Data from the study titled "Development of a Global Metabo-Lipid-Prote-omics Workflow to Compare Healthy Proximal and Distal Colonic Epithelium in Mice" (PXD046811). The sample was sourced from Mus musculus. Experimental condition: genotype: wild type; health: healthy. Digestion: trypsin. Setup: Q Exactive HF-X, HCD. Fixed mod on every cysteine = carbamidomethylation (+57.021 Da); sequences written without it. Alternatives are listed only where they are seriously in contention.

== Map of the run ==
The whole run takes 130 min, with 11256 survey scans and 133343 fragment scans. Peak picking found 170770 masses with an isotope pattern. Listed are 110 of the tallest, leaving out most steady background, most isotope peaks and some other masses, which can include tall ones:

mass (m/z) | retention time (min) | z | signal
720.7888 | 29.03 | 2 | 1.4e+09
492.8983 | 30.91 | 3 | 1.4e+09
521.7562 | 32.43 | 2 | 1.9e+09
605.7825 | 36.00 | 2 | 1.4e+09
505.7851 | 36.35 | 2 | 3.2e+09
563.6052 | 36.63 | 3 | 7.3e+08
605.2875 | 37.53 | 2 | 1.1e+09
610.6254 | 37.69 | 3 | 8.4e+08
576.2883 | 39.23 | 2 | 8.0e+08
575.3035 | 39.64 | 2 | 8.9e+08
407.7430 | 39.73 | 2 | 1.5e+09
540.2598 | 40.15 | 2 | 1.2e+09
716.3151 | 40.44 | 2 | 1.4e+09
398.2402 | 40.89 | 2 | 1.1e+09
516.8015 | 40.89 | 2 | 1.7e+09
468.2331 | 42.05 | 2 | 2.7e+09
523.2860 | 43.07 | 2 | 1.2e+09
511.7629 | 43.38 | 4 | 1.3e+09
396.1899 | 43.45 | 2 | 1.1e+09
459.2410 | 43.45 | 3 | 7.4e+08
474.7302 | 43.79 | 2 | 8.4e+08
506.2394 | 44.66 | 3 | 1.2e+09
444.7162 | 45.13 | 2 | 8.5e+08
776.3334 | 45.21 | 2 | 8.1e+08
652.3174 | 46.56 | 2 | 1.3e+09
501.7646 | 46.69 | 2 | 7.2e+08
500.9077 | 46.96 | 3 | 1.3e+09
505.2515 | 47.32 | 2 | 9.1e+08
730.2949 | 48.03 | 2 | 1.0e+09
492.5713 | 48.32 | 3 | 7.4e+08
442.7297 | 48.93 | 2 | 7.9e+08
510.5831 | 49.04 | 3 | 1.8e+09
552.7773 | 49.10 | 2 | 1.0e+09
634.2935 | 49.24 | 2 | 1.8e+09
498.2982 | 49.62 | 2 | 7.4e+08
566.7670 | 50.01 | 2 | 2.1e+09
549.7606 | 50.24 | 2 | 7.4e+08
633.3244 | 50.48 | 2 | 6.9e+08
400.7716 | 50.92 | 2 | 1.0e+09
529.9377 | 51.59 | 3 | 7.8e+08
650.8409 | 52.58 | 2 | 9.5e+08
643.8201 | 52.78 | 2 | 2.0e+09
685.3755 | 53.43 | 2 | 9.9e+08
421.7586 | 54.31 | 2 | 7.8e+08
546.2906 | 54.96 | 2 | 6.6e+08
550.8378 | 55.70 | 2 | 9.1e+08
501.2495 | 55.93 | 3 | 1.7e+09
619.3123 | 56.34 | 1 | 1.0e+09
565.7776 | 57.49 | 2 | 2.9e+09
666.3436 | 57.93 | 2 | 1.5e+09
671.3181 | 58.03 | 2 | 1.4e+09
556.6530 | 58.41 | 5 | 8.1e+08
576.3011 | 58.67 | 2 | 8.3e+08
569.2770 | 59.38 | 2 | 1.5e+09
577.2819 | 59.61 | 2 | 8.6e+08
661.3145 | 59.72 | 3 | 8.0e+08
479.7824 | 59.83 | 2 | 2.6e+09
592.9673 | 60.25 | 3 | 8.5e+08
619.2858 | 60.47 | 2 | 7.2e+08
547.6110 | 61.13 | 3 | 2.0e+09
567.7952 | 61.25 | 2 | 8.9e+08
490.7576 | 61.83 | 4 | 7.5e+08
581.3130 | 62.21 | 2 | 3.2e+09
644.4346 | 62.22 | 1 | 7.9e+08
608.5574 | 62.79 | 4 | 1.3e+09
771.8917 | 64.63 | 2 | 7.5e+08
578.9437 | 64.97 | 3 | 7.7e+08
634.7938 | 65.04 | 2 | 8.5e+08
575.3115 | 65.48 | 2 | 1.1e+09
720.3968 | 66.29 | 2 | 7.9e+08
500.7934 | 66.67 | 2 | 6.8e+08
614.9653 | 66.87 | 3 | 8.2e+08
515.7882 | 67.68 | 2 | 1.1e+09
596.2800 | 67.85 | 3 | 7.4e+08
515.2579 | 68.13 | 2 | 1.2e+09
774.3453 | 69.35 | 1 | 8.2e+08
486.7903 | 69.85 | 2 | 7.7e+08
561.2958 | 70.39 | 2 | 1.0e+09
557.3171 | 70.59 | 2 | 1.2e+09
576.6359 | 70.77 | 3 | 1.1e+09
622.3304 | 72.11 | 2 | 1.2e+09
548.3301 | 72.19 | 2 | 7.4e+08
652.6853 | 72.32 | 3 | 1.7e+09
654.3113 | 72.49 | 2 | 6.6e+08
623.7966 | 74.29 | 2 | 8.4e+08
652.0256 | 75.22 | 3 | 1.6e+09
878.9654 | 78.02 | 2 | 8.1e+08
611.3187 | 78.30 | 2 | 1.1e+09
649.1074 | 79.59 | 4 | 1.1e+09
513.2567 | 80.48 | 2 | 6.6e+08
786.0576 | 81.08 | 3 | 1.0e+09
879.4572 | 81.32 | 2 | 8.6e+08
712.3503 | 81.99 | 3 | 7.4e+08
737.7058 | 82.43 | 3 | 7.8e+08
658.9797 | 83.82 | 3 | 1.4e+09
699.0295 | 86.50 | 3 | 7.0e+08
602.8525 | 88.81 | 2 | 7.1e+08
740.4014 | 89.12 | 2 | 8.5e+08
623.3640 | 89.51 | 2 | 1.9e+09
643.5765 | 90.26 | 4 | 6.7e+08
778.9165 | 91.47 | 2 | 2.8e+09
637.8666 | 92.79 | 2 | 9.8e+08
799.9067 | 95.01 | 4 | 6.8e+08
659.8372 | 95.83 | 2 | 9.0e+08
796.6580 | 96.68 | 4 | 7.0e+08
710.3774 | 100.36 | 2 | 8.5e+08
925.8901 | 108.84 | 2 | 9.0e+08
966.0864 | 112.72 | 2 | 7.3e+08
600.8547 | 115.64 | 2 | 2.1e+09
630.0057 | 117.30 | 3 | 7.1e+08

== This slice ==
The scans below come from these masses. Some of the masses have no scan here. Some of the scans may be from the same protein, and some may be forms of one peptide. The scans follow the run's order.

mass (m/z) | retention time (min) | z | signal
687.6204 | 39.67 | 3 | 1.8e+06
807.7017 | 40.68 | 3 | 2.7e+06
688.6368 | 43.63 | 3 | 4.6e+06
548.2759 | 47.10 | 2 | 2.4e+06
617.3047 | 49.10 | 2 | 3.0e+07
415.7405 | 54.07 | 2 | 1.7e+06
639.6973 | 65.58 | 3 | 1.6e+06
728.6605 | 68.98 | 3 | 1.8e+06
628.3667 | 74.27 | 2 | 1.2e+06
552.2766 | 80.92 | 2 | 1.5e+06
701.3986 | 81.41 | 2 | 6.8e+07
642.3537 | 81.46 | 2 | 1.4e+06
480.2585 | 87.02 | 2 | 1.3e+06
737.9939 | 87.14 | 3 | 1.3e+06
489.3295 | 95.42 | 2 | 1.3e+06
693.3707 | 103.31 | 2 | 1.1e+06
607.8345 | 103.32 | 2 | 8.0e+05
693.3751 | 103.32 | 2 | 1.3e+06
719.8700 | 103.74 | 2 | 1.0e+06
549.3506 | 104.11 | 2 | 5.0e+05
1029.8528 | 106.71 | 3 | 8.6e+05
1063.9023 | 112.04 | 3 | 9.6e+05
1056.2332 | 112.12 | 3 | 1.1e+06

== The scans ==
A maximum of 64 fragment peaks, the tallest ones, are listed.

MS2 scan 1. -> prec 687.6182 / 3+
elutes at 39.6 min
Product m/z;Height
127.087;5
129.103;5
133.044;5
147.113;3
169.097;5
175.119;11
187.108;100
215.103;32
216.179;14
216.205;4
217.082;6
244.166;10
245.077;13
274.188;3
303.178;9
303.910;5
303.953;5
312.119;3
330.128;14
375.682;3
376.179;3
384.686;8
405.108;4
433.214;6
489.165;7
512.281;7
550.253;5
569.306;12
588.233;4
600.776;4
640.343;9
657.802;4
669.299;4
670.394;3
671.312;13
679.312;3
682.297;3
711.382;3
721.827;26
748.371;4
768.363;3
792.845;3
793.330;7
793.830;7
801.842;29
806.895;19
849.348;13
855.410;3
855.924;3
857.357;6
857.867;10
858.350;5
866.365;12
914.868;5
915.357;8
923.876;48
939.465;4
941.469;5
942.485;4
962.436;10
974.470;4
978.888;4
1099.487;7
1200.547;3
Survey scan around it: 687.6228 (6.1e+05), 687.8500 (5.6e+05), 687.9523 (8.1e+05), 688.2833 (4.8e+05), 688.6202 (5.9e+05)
Interpreted peaks: Imm-C(cam) (133.044); y1 (175.119); a2 (187.108); b2 (215.103); internal DE-CO (217.082); internal DE (245.077); y2 (303.178); b3-H2O (312.119); b3 (330.128); internal DEC (405.108); y8(2+) (550.253); y9(2+) (600.776); y10(2+) (657.802); y5-H2O (671.312); y12(2+) (721.827); y13-NH3(2+) (793.330); y13-NH3(2+) M+1 (793.830); y13(2+) (801.842); y6 (849.348); y14-H2O(2+) (857.357); y14(2+) (866.365); y15-H2O(2+) (914.868); y15-NH3(2+) (915.357); y15(2+) (923.876); y7 (962.436); y9 (1200.547)
Assignment: DVDECAGNTHLCQEEQR
Probability: 0.99
Protein: Hemicentin-2 (Hmcn2, A2AJ76)
Another precursor seems to contribute: QRQEEPPPGPQRPDPPASAAAGPGNPK, 4+, precursor 687.35. Ions: y1 (147.113); y2 (244.166); y5 (512.281); y6 (569.306); y7 (640.343); y8 (711.382); b6 (768.363)

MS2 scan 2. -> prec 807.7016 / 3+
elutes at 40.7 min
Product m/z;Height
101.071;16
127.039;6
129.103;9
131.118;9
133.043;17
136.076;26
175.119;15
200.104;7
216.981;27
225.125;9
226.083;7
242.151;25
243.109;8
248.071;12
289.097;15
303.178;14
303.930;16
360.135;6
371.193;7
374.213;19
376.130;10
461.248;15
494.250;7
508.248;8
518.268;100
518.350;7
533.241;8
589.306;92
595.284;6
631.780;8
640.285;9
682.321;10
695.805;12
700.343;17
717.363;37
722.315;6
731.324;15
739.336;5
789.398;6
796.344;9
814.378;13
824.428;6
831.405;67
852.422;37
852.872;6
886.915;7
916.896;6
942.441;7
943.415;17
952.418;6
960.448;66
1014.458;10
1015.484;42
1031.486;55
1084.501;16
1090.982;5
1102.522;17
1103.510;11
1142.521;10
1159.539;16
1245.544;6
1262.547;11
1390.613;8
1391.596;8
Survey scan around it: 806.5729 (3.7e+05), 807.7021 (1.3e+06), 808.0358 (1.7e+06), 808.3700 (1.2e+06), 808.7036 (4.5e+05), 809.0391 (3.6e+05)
Interpreted peaks: Imm-Q (101.071); Imm-C(cam) (133.043); Imm-Y (136.076); y1 (175.119); internal QA (200.104); b2-NH3 (225.125); b2 (242.151); internal NQ (243.109); internal SC (248.071); internal CQ (289.097); y2 (303.178); internal CQA (360.135); b3 (371.193); y3 (374.213); internal SCQ (376.130); y4 (461.248); b9(2+) (508.248); y5 (518.268); y6 (589.306); b5 (595.284); b11(2+) (631.780); b6 (682.321); b12(2+) (695.805); y7-NH3 (700.343); y7 (717.363); b7-NH3 (722.315); b13(2+) (731.324); b7 (739.336); y8-NH3 (814.378); a8 (824.428); y8 (831.405); b8 (852.422); b15(2+) (852.872); b16(2+) (916.896); y9-H2O (942.441); y9-NH3 (943.415); b17(2+) (952.418); y9 (960.448); y10-NH3 (1014.458); b9 (1015.484); y10 (1031.486); b10-H2O (1084.501); b10 (1102.522); y11-NH3 (1142.521); y11 (1159.539); b11 (1262.547); b12 (1390.613)
Assignment: IQESHSGLYSCQAENQAGSAQR
Probability: 0.99
Protein: Hemicentin-2 (Hmcn2, A2AJ76)

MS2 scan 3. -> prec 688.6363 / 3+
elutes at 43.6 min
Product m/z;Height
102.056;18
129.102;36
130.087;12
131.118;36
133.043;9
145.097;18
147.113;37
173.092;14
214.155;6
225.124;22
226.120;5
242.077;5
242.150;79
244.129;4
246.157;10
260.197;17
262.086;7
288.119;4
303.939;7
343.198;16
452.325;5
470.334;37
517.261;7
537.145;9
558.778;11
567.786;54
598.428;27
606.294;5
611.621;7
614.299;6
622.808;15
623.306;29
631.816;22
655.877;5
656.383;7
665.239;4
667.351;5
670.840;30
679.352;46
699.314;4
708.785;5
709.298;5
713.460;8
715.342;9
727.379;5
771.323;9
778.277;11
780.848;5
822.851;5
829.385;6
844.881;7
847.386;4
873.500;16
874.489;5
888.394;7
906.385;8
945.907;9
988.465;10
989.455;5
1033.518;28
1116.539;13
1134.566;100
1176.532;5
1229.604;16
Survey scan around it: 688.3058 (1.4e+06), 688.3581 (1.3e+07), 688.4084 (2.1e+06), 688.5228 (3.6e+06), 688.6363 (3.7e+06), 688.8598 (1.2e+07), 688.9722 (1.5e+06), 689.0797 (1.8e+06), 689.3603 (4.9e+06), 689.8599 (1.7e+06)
Interpreted peaks: Imm-E (102.056); Imm-C(cam) (133.043); a2 (145.097); b2 (173.092); y2 (246.157); b3 (288.119); y13(2+) (699.314); y7 (715.342); y14(2+) (780.848); y8 (829.385); y16(2+) (844.881); y17(2+) (888.394); y18(2+) (945.907)
Assignment: TADSGAYTCVAHNPAGEDAR at M+1
Probability: 0.90
Protein: Hemicentin-2 (Hmcn2, A2AJ76)

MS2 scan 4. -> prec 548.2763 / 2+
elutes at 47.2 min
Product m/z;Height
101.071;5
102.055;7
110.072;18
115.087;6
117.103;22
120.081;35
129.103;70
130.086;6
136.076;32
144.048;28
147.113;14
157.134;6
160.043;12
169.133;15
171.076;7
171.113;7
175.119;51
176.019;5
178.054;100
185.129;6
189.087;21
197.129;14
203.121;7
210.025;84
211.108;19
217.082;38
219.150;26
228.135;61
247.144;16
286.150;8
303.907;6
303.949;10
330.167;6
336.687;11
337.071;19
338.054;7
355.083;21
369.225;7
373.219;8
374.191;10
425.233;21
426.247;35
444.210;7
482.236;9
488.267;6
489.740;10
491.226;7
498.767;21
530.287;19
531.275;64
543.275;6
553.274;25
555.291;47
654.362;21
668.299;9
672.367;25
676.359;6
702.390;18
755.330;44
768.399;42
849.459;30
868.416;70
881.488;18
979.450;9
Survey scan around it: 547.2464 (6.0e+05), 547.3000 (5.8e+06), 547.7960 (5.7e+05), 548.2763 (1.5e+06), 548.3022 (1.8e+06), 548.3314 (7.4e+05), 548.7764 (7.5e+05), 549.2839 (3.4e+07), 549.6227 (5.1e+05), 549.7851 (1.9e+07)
Interpreted peaks: Imm-Q (101.071); Imm-Y (136.076); y1 (175.119); b2-NH3 (211.108); b2 (228.135); internal QLSD (444.210); y4 (482.236); y9-H2O(2+) (489.740); b5 (543.275); y5 (553.274); y6 (668.299); y7 (755.330); y8 (868.416); y9-NH3 (979.450)
Assignment: VQLSDAGSYR
Probability: 0.99
Protein: Hemicentin-2 (Hmcn2, A2AJ76)

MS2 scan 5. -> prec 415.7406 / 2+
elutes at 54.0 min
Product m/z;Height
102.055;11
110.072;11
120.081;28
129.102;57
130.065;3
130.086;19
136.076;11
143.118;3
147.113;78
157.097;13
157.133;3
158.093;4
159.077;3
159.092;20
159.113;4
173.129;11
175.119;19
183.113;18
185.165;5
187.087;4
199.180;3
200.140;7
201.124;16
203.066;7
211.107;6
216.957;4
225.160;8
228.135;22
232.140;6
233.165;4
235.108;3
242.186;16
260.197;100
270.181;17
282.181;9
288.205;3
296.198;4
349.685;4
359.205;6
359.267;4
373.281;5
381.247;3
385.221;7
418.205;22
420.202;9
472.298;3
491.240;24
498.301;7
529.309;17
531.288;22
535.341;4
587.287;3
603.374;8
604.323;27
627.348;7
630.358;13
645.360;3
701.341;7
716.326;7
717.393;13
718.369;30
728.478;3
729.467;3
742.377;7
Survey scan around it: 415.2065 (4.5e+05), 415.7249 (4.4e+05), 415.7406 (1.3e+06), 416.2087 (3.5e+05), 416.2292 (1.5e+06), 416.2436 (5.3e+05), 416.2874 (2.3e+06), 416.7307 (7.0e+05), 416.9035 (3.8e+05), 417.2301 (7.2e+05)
Interpreted peaks: Imm-E (102.055); y1-NH3 (158.093); a2 (173.129); y1 (175.119); b2-H2O (183.113); b2 (201.124); y2 (232.140); b3-H2O (282.181); y4 (418.205); y5 (531.288); y6 (630.358); y7 (717.393)
Assignment: LSVLGEGR
Probability: 0.99
Protein: Hemicentin-2 (Hmcn2, A2AJ76)

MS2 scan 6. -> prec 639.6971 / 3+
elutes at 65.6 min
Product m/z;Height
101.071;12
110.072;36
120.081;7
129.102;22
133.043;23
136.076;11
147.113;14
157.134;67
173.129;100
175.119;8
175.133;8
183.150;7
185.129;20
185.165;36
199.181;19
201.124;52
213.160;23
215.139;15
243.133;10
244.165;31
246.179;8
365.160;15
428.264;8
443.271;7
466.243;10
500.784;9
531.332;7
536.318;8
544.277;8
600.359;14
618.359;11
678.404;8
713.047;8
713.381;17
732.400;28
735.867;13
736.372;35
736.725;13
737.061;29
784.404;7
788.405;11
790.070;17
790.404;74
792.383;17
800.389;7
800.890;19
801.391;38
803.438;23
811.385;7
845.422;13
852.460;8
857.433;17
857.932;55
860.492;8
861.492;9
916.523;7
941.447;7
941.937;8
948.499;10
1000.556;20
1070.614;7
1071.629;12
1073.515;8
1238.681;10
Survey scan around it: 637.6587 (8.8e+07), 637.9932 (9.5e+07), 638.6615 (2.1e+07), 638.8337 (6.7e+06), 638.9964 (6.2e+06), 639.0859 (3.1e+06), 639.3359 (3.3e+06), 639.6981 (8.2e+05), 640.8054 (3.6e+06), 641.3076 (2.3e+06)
Interpreted peaks: Imm-Q (101.071); Imm-H (110.072); y1 (175.119); a2 (185.165); b2 (213.160); b10(2+) (500.784); y5 (531.332); y6 (618.359); b7 (678.404); y7 (732.400); y8 (803.438); y17(2+) (852.460); y9 (916.523); b10 (1000.556); y12 (1238.681)
Assignment: LVVTGHAPPQIANSASVVR at M+1
Probability: 0.90
Protein: Hemicentin-2 (Hmcn2, A2AJ76)

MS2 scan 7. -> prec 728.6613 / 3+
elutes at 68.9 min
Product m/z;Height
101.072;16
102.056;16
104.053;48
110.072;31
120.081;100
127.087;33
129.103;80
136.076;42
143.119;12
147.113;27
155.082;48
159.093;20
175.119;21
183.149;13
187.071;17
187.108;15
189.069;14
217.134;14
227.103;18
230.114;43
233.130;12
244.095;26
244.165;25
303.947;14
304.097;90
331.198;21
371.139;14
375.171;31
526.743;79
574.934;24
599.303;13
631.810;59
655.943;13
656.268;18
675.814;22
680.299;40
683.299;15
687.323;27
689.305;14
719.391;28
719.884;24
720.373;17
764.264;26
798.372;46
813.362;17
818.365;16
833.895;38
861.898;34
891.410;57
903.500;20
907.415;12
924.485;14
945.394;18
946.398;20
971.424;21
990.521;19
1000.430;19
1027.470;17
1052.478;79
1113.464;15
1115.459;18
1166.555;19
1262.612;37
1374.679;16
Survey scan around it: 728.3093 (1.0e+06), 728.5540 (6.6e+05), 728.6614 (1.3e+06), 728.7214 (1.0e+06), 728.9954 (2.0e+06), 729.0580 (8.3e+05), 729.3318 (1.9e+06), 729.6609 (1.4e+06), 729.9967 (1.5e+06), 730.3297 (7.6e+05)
Interpreted peaks: Imm-Q (101.072); Imm-E (102.056); Imm-M (104.053); Imm-H (110.072); Imm-F (120.081); y1 (175.119); internal DA (187.071); b2 (189.069); internal EP (227.103); internal DAG (244.095); b3 (304.097); y9(2+) (526.743); y11(2+) (631.810); y12-H2O(2+) (687.323); y14(2+) (798.372); y7 (818.365); y15(2+) (833.895); y16(2+) (891.410); y9 (1052.478); y11 (1262.612)
Assignment: MGDVDAGFEPLPHEEEAQGR
Probability: 0.90
Protein: Hemicentin-2 (Hmcn2, A2AJ76)

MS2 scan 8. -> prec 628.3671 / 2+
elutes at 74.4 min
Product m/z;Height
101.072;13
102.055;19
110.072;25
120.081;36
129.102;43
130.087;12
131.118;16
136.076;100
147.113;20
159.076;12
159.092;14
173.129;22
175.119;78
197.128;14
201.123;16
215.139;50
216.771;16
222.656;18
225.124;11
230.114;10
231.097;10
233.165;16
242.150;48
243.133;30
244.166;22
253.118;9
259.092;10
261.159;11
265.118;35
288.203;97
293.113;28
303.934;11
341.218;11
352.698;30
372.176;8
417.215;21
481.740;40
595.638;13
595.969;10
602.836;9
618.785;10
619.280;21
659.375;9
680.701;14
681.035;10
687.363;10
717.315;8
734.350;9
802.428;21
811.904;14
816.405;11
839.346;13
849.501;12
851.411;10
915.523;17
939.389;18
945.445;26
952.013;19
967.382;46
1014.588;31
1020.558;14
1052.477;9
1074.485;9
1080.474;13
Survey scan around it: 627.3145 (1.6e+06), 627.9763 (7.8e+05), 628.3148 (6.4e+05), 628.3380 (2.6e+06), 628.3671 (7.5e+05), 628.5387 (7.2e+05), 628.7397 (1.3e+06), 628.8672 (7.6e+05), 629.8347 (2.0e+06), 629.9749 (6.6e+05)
Interpreted peaks: Imm-Q (101.072); Imm-E (102.055); y1-H2O (129.102); y1-NH3 (130.087); y1 (147.113); b2-NH3 (225.124); b2 (242.150); b3 (341.218); y7 (802.428); y8 (915.523); y9 (1014.588)
Assignment: LQVLEEGQVLK
Probability: 0.90
Protein: Hemicentin-2 (Hmcn2, A2AJ76)

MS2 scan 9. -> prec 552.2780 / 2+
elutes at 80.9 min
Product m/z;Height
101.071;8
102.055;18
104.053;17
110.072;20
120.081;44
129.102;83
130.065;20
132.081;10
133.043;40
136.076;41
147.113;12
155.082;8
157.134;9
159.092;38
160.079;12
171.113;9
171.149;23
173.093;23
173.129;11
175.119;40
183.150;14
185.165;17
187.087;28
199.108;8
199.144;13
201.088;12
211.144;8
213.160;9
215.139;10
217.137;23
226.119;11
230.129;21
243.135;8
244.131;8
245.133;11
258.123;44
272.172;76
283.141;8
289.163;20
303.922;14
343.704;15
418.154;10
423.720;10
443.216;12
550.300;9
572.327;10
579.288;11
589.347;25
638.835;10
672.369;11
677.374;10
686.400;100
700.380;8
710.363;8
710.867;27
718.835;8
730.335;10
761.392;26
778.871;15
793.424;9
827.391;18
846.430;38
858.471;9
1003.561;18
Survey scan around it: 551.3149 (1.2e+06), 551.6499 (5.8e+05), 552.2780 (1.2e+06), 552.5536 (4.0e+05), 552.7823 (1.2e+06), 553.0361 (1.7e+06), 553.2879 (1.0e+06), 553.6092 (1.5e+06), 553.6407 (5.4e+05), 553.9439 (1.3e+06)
Interpreted peaks: Imm-F (120.081); Imm-C(cam) (133.043); Imm-W (159.092); y1 (175.119); a2 (230.129); b2 (258.123); y6(2+) (343.704); b3 (418.154); y7(2+) (423.720); y5 (589.347); y6 (686.400); y7 (846.430)
Assignment: AWCPPGFIR
Probability: 0.99
Protein: Hemicentin-2 (Hmcn2, A2AJ76)

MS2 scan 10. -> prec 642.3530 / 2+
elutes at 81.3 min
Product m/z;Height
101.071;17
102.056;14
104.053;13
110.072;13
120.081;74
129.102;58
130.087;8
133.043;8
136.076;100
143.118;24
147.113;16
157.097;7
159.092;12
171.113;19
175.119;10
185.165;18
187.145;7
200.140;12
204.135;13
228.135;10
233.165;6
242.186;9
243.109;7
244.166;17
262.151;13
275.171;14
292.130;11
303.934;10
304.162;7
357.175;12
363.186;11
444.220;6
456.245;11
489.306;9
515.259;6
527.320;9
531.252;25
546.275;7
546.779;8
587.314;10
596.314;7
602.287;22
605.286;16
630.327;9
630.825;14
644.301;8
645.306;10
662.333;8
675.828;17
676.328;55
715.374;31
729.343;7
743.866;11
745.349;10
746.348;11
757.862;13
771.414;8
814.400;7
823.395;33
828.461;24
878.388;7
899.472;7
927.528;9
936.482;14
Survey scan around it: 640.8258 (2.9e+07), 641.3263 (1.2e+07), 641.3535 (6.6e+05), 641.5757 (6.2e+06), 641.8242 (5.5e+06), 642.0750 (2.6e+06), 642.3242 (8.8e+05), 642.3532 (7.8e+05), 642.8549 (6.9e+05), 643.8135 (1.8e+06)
Interpreted peaks: Imm-E (102.056); y1 (175.119); a3 (200.140); b3 (228.135); y2 (262.151); b4 (357.175); b5 (456.245); y5 (531.252); y6 (602.287); y7 (715.374); y8 (828.461); y9 (927.528)
Assignment: GGLEVILAPGDSR
Probability: 0.99
Protein: Hemicentin-2 (Hmcn2, A2AJ76)

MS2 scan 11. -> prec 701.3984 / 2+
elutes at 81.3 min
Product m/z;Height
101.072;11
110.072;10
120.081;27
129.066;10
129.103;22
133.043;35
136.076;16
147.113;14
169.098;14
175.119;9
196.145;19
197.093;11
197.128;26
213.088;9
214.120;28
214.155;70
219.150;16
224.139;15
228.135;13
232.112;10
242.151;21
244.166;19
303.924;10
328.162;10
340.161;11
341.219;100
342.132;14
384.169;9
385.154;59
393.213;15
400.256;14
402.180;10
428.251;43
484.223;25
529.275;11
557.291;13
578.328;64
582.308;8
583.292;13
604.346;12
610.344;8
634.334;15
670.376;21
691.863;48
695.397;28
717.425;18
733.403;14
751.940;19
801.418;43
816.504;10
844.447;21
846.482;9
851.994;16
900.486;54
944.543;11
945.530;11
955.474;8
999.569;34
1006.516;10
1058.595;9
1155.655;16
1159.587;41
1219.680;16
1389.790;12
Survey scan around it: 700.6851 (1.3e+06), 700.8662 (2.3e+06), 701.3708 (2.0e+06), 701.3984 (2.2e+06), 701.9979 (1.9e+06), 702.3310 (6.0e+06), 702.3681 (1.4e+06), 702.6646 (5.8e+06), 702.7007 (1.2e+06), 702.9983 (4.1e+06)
Interpreted peaks: Imm-Q (101.072); Imm-F (120.081); y1 (175.119); a2 (219.150); y12(2+) (578.328); y6 (604.346); y7 (717.425); y8 (816.504); y9 (944.543); y11 (1058.595); y12 (1155.655)
Assignment: VFPGGQVLTVASAR
Probability: 0.90
Protein: Hemicentin-2 (Hmcn2, A2AJ76)
Another precursor seems to contribute: QICVVMLESPPK, 2+, precursor 700.86. Ions: y1 (147.113); b2 (242.151); y2 (244.166); y3 (341.219); b3 (402.180); y4 (428.251); y5 (557.291); y6 (670.376); y7 (801.418); b7 (844.447); y8 (900.486); y10 (1159.587)

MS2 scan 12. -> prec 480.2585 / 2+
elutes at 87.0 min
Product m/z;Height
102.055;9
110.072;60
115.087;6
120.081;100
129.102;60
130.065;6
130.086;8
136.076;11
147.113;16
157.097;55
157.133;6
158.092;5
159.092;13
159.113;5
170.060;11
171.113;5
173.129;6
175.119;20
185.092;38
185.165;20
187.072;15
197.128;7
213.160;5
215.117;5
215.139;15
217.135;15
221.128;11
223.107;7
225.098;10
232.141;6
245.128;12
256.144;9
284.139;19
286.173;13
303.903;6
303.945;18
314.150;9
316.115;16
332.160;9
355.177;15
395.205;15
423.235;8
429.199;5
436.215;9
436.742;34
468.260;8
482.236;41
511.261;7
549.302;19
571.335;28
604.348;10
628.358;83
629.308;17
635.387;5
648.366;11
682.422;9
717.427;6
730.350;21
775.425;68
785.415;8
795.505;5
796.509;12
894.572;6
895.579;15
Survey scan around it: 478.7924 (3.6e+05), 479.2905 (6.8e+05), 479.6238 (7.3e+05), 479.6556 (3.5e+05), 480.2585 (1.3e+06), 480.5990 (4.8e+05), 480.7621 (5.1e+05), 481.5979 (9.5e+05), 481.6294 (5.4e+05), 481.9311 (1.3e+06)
Interpreted peaks: Imm-F (120.081); a2 (157.097); y1-NH3 (158.092); Imm-W (159.092); y1 (175.119); b2 (185.092); internal PF-CO (217.135); internal PF (245.128); internal PW-CO (256.144); internal PW (284.139); y4(2+) (286.173); b3-H2O (314.150); b3 (332.160); y7(2+) (436.742); y4 (571.335); y5 (628.358); y6 (775.425)
Assignment: SPFGPWLR
Probability: 0.99
Protein: Hemicentin-2 (Hmcn2, A2AJ76)
Another precursor seems to contribute: IGEEIVITAHILK, 3+, precursor 479.29. Ions: y1 (147.113); b2 (171.113); b4 (429.199); y6 (682.422); y7 (795.505); y8 (894.572)

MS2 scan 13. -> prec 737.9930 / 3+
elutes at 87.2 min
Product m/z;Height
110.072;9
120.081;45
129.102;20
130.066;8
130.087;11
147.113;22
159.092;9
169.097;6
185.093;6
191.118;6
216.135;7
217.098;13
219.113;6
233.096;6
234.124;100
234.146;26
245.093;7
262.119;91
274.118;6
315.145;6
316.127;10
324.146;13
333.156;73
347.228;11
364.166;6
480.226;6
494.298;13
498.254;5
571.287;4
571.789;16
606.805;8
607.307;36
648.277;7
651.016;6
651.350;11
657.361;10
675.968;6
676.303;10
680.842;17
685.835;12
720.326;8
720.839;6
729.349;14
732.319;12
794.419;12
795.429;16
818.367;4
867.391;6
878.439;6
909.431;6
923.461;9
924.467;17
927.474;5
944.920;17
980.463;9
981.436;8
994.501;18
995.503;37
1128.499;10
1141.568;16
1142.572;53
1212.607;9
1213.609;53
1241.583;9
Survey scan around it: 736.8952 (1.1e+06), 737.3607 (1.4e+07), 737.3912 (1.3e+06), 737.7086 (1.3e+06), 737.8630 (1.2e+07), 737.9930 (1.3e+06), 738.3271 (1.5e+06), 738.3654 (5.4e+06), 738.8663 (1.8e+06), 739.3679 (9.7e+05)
Interpreted peaks: Imm-H (110.072); Imm-F (120.081); y1-H2O (129.102); y1-NH3 (130.087); y1 (147.113); Imm-W (159.092); b2 (324.146); y3 (364.166); y16(3+) (675.968); y16(3+) M+1 (676.303); prec-NH3(3+) (732.319); y15(2+) (944.920)
Assignment: WHSGERPFICNWMFCGK
Probability: 0.60
Protein: Transcription factor Sp3 (Sp3, O70494), if the peptide is right
Another precursor seems to contribute: NFAFAEHYFLSK, 2+, precursor 737.36. Ions: y2 (234.146); b2 (262.119); b3 (333.156); y3 (347.228); b4 (480.226); y4 (494.298); y5 (657.361); y6 (794.419); y7 (923.461); y8 (994.501); y9 (1141.568); y10 (1212.607)

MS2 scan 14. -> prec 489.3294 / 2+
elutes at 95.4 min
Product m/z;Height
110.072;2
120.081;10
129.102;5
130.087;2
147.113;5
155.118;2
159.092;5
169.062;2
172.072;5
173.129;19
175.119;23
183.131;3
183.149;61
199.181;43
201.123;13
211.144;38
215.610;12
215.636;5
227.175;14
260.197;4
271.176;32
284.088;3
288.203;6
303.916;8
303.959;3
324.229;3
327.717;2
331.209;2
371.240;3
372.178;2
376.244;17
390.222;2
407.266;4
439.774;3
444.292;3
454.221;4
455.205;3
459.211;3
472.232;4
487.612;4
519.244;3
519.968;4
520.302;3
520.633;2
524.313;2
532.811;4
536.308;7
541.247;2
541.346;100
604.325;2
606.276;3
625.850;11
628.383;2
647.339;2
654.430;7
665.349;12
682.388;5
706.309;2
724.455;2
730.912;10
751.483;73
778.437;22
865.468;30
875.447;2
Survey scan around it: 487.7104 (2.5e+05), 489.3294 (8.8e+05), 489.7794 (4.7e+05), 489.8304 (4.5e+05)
Interpreted peaks: y1 (175.119); internal LP-CO (183.149); a2 (199.181); internal LP (211.144); b2 (227.175); y5(2+) (271.176); b3 (324.229); y6(2+) (327.717); y3 (331.209); y7(2+) (376.244); y4 (444.292); y5 (541.346); y6 (654.430); y7 (751.483)
Assignment: LLPLPLGVR
Probability: 0.99
Protein: Hemicentin-2 (Hmcn2, A2AJ76)

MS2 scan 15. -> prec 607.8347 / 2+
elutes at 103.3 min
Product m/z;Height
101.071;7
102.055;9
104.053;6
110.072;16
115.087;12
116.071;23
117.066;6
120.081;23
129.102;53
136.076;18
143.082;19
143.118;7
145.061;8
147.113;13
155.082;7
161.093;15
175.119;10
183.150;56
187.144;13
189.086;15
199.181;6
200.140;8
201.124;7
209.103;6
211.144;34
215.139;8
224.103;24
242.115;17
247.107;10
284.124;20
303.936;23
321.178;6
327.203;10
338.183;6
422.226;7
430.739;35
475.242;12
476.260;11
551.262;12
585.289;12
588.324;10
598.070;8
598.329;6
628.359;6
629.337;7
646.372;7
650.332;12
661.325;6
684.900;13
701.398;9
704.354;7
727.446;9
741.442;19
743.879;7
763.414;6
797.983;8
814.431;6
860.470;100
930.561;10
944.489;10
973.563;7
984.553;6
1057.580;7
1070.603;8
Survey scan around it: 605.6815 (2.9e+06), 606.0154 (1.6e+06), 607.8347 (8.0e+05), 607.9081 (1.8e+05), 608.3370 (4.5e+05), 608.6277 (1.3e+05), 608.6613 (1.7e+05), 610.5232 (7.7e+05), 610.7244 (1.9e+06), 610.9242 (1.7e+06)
Interpreted peaks: Imm-M (104.053); a2 (117.066); y1-H2O (129.102); b2 (145.061); y1 (147.113); b3-H2O (224.103); b3 (242.115); y7-NH3(2+) (422.226); y7(2+) (430.739); y4 (551.262); y5 (650.332); y6 (763.414); y7 (860.470); y8 (973.563); y9 (1070.603)
Assignment: GSPLPLVSWMK
Probability: 0.99
Protein: Hemicentin-2 (Hmcn2, A2AJ76)

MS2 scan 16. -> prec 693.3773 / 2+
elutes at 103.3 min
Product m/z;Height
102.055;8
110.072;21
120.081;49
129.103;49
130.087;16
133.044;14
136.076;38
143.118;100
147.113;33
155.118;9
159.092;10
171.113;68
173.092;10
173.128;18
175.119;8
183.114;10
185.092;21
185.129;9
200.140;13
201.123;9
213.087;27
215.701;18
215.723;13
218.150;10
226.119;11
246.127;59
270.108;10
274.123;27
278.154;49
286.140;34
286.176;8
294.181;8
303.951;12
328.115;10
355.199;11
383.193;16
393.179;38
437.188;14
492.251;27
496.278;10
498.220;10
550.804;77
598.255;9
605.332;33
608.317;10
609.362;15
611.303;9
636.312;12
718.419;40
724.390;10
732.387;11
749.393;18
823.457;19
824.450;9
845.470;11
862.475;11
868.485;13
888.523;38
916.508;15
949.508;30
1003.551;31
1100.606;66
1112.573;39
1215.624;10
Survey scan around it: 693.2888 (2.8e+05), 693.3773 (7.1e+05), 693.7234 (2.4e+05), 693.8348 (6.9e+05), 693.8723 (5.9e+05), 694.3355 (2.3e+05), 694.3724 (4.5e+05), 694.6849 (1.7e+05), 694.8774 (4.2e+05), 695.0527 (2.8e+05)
Interpreted peaks: y1-H2O (129.103); y1-NH3 (130.087); a2 (143.118); y1 (147.113); b2 (171.113); internal DP-CO (185.092); internal DP (213.087); internal PDG (270.108); y2 (278.154); b3 (286.140); internal DPD (328.115); a4 (355.199); b4 (383.193); y3 (393.179); y4 (492.251); internal PDGLL (496.278); b5 (498.220); y10(2+) (550.804); y5 (605.332); y11(2+) (608.317); internal PDGLLL (609.362); y6 (718.419); y8 (888.523); y9 (1003.551); y10 (1100.606); y11 (1215.624)
Assignment: GLDPDGLLLVDMK
Probability: 0.90
Protein: Hemicentin-2 (Hmcn2, A2AJ76)
Another precursor seems to contribute: CLYSLINEAFR, 2+, precursor 693.34. Ions: y1 (175.119); b2 (274.123); b3 (437.188); y5 (636.312); y6 (749.393); y7 (862.475); y8 (949.508); y9 (1112.573)

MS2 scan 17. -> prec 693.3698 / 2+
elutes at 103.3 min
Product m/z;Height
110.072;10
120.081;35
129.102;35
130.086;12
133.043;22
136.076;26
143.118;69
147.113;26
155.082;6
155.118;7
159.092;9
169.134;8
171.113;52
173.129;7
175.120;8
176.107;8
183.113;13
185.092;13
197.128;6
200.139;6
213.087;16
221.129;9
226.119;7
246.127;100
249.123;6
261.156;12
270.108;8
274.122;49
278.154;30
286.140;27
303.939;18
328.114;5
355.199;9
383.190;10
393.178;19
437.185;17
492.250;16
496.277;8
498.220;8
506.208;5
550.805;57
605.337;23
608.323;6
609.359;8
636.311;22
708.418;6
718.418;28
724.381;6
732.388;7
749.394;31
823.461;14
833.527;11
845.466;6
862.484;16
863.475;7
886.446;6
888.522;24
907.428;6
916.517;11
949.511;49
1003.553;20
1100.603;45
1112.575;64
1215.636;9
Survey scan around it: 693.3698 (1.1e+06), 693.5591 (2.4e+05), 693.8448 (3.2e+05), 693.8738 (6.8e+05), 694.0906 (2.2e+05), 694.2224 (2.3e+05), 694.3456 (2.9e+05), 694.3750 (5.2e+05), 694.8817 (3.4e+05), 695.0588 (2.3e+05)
Same precursor as scan 16 and at about the same time. Recurring here: that scan's y5, y6, y8, y9, y10, y10(2+), y11 and y11(2+).
Interpreted peaks: y1-H2O (129.102); y1-NH3 (130.086); a2 (143.118); y1 (147.113); b2 (171.113); internal PDG (270.108); y2 (278.154); b3 (286.140); internal DPD (328.114); a4 (355.199); b4 (383.190); y3 (393.178); y4 (492.250); internal PDGLL (496.277); b5 (498.220); y10(2+) (550.805); y5 (605.337); y11(2+) (608.323); internal PDGLLL (609.359); y6 (718.418); y8 (888.522); y9 (1003.553); y10 (1100.603); y11 (1215.636)
Assignment: GLDPDGLLLVDMK
Probability: 0.99
Protein: Hemicentin-2 (Hmcn2, A2AJ76)
Another precursor seems to contribute: CLYSLINEAFR, 2+, precursor 693.34. Ions: y1 (175.120); b2 (274.122); b3 (437.185); y5 (636.311); y6 (749.394); y7 (862.484); y8 (949.511); y9 (1112.575)

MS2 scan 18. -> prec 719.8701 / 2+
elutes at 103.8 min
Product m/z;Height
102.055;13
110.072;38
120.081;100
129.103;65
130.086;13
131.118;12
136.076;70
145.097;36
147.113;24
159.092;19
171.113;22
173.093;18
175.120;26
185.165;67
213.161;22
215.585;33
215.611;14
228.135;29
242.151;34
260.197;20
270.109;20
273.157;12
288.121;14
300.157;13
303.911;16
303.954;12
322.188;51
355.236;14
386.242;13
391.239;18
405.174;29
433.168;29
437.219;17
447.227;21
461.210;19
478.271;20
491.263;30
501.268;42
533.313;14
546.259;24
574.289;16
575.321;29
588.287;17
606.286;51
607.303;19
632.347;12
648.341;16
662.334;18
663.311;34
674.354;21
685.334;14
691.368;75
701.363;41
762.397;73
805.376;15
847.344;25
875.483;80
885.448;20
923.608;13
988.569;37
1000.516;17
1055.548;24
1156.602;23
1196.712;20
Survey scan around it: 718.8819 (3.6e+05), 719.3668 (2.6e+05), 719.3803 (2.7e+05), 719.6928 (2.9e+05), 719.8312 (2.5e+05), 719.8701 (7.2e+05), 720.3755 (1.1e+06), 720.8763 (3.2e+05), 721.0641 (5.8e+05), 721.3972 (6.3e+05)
Interpreted peaks: a1 (102.055); y1-H2O (129.103); y1-NH3 (130.086); Imm-Y (136.076); y1 (147.113); Imm-W (159.092); internal LAG (242.151); y2 (260.197); b3-H2O (270.109); b3 (288.121); internal LLAG (355.236); y3 (391.239); b5-H2O (546.259); y6 (691.368); y7 (762.397); y8 (875.483); y9 (988.569)
Assignment: EGTYLLAGGWMLK
Probability: 0.90
Protein: Hemicentin-2 (Hmcn2, A2AJ76)

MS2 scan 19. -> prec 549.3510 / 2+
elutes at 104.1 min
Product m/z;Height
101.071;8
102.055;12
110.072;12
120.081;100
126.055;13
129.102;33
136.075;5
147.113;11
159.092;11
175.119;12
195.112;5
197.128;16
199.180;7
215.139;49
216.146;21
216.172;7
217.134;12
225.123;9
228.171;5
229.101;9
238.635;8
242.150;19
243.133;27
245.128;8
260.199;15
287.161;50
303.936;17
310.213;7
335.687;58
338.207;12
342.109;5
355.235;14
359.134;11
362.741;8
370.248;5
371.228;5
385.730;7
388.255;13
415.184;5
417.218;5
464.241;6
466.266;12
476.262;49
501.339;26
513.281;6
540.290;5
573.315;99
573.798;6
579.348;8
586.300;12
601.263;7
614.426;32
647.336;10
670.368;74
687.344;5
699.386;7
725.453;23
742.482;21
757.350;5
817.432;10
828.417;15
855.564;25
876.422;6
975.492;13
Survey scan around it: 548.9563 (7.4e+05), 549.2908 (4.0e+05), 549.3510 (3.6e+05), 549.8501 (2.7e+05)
Interpreted peaks: Imm-Q (101.071); a1 (102.055); y1-H2O (129.102); y1 (147.113); a2 (215.139); b2-H2O (225.123); b2 (243.133); y2 (260.199); b3-H2O (338.207); internal LLQ (355.235); y3-NH3 (371.228); y3 (388.255); b4-H2O (466.266); y4 (501.339); b5-H2O (579.348); y5 (614.426); y6-NH3 (725.453); y6 (742.482); y7 (855.564)
Assignment: ELLQLLQLK
Probability: 0.99
Protein: Hemicentin-2 (Hmcn2, A2AJ76)
Another precursor seems to contribute: VKWGDIEFPPPFGR, 3+, precursor 548.96. Ions: y1 (175.119); b2 (228.171); y4 (476.262); y5 (573.315); b5 (586.300); y6 (670.368); b6 (699.386); y7 (817.432); b8 (975.492)

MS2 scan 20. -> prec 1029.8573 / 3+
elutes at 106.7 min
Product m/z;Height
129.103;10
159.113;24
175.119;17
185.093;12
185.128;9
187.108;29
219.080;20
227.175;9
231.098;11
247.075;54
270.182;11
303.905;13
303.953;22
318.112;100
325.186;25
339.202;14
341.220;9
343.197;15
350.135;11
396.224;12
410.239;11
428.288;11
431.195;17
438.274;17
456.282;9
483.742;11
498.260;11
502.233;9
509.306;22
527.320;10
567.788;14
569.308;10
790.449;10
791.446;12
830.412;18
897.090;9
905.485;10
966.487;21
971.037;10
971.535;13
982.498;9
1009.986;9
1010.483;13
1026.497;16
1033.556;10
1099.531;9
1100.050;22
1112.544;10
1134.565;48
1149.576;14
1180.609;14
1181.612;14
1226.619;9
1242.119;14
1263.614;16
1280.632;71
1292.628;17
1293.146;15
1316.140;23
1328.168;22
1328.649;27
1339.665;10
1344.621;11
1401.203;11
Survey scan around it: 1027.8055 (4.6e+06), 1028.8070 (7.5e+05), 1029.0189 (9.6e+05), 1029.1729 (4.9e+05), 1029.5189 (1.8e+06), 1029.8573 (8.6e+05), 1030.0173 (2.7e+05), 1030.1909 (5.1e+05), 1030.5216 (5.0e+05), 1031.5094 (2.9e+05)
Interpreted peaks: a2 (159.113); y1 (175.119); b2 (187.108); internal VGL (270.182); b4-H2O (325.186); internal GLAP (339.202); internal VGLA (341.220); b4 (343.197); internal PGQL (396.224); a5 (428.288); b5-H2O (438.274); b5 (456.282); y7(2+) (483.742); y3 (498.260); b6-H2O (509.306); b6 (527.320); y9(2+) (567.788); b9-H2O (791.446); y7 (966.487); y9 (1134.565); y10 (1263.614); y22(2+) (1280.632); y23(2+) (1316.140); y25(2+) (1401.203)
Assignment: SVVGLAPGQLILECSVEAEPAPEIEWHR at M+1
Probability: 0.90
Protein: Hemicentin-2 (Hmcn2, A2AJ76)

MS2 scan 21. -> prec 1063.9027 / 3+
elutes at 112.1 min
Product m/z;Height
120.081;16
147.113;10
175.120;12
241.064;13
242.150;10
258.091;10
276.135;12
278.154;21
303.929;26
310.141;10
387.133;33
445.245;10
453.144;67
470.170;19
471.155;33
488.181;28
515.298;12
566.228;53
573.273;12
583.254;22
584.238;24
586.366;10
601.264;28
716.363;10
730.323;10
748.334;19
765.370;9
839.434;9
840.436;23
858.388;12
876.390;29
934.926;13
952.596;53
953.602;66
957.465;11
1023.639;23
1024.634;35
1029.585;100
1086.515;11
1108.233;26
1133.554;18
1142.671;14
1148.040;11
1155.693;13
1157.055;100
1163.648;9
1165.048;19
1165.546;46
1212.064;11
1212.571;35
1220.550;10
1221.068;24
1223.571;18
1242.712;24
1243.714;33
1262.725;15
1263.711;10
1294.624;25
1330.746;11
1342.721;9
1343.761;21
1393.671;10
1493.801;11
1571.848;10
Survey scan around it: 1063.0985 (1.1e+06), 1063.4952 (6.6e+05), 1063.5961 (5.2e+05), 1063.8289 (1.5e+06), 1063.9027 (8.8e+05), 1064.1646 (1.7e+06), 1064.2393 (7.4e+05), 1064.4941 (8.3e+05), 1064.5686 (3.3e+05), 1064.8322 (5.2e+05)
Interpreted peaks: Imm-F (120.081); y1 (175.120); y8(2+) (515.298); b15-H2O(2+) (839.434); b7 (840.436); y8 (1029.585); y9 (1142.671); b10 (1163.648); y10 (1243.714); b11 (1262.725); y11 (1330.746); y12 (1493.801)
Assignment: IHGYLQQPLLVSCSVYSTLPFQLQLQR at M+1
Probability: 0.90
Protein: Hemicentin-2 (Hmcn2, A2AJ76)

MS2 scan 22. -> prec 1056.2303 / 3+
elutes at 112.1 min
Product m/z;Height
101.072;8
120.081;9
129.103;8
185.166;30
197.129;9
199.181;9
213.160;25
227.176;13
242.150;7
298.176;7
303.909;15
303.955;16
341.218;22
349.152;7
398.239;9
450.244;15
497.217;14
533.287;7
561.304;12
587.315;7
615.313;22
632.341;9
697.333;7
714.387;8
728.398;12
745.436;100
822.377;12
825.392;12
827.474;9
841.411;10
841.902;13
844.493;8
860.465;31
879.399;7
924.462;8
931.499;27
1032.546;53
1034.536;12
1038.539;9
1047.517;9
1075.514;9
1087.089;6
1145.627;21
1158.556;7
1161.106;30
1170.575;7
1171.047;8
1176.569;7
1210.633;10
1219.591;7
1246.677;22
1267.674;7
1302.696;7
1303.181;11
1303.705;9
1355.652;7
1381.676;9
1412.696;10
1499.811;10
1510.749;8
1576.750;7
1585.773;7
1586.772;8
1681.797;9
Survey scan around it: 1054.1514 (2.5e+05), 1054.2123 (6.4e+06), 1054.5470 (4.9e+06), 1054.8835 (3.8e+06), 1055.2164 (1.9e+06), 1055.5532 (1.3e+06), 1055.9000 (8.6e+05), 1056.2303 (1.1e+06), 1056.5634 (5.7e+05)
Interpreted peaks: Imm-Q (101.072); Imm-F (120.081); a2 (185.166); internal VP (197.129); b2 (213.160); internal PVT (298.176); internal ANY (349.152); b4 (398.239); y3 (450.244); internal PFHD (497.217); b5 (561.304); b6-NH3 (615.313); b6 (632.341); b7-NH3 (728.398); b7 (745.436); b8-NH3 (827.474); b8 (844.493); y7 (860.465); y8 (931.499); y9 (1032.546); y10 (1145.627); y21(2+) (1161.106); b23(2+) (1210.633); y11 (1246.677); y24(2+) (1302.696); y14 (1499.811)
Assignment: VIANYALVPFHDPDIGPVTLTADPVVFQR at M+2
Probability: 0.99
Protein: Hemicentin-2 (Hmcn2, A2AJ76)

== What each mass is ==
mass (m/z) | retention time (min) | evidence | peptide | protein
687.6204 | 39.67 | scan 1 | DVDECAGNTHLCQEEQR | Hmcn2
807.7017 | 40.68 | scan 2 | IQESHSGLYSCQAENQAGSAQR | Hmcn2
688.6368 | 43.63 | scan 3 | TADSGAYTCVAHNPAGEDAR at M+1 | Hmcn2
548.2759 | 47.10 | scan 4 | VQLSDAGSYR | Hmcn2
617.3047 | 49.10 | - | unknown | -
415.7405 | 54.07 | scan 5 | LSVLGEGR | Hmcn2
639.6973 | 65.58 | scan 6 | LVVTGHAPPQIANSASVVR at M+1 | Hmcn2
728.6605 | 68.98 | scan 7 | MGDVDAGFEPLPHEEEAQGR | Hmcn2
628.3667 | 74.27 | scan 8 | LQVLEEGQVLK | Hmcn2
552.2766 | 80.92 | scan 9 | AWCPPGFIR | Hmcn2
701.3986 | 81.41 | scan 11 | VFPGGQVLTVASAR | Hmcn2
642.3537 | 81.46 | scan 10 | GGLEVILAPGDSR | Hmcn2
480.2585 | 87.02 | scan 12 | SPFGPWLR | Hmcn2
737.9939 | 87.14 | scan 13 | WHSGERPFICNWMFCGK (uncertain) | Sp3, if the peptide is right
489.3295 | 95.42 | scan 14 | LLPLPLGVR | Hmcn2
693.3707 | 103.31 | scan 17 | GLDPDGLLLVDMK | Hmcn2
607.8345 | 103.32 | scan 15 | GSPLPLVSWMK | Hmcn2
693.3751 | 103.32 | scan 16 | GLDPDGLLLVDMK | Hmcn2
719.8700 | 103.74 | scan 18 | EGTYLLAGGWMLK | Hmcn2
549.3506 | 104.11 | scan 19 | ELLQLLQLK | Hmcn2
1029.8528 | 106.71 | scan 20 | SVVGLAPGQLILECSVEAEPAPEIEWHR at M+1 | Hmcn2
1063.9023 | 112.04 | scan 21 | IHGYLQQPLLVSCSVYSTLPFQLQLQR at M+1 | Hmcn2
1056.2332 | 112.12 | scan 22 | VIANYALVPFHDPDIGPVTLTADPVVFQR at M+2 | Hmcn2

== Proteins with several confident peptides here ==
- Scans 1, 2, 3, 4, 5, 6, 7, 8, 9, 10, 11, 12, 14, 15, 16, 17, 18, 19, 20, 21 and 22: 20 peptides of Hemicentin-2 (Hmcn2, A2AJ76). These scans cover residues 75-103, 153-161, 437-463, 735-747, 874-892, 1411-1432, 1980-1989, 2062-2075, 2431-2443, 2720-2727, 2770-2789, 2926-2936, 3316-3335, 3466-3476, 3624-3651, 4538-4550, 4709-4725, 4853-4860, 4889-4897 and 5008-5016 of its 5100 residues.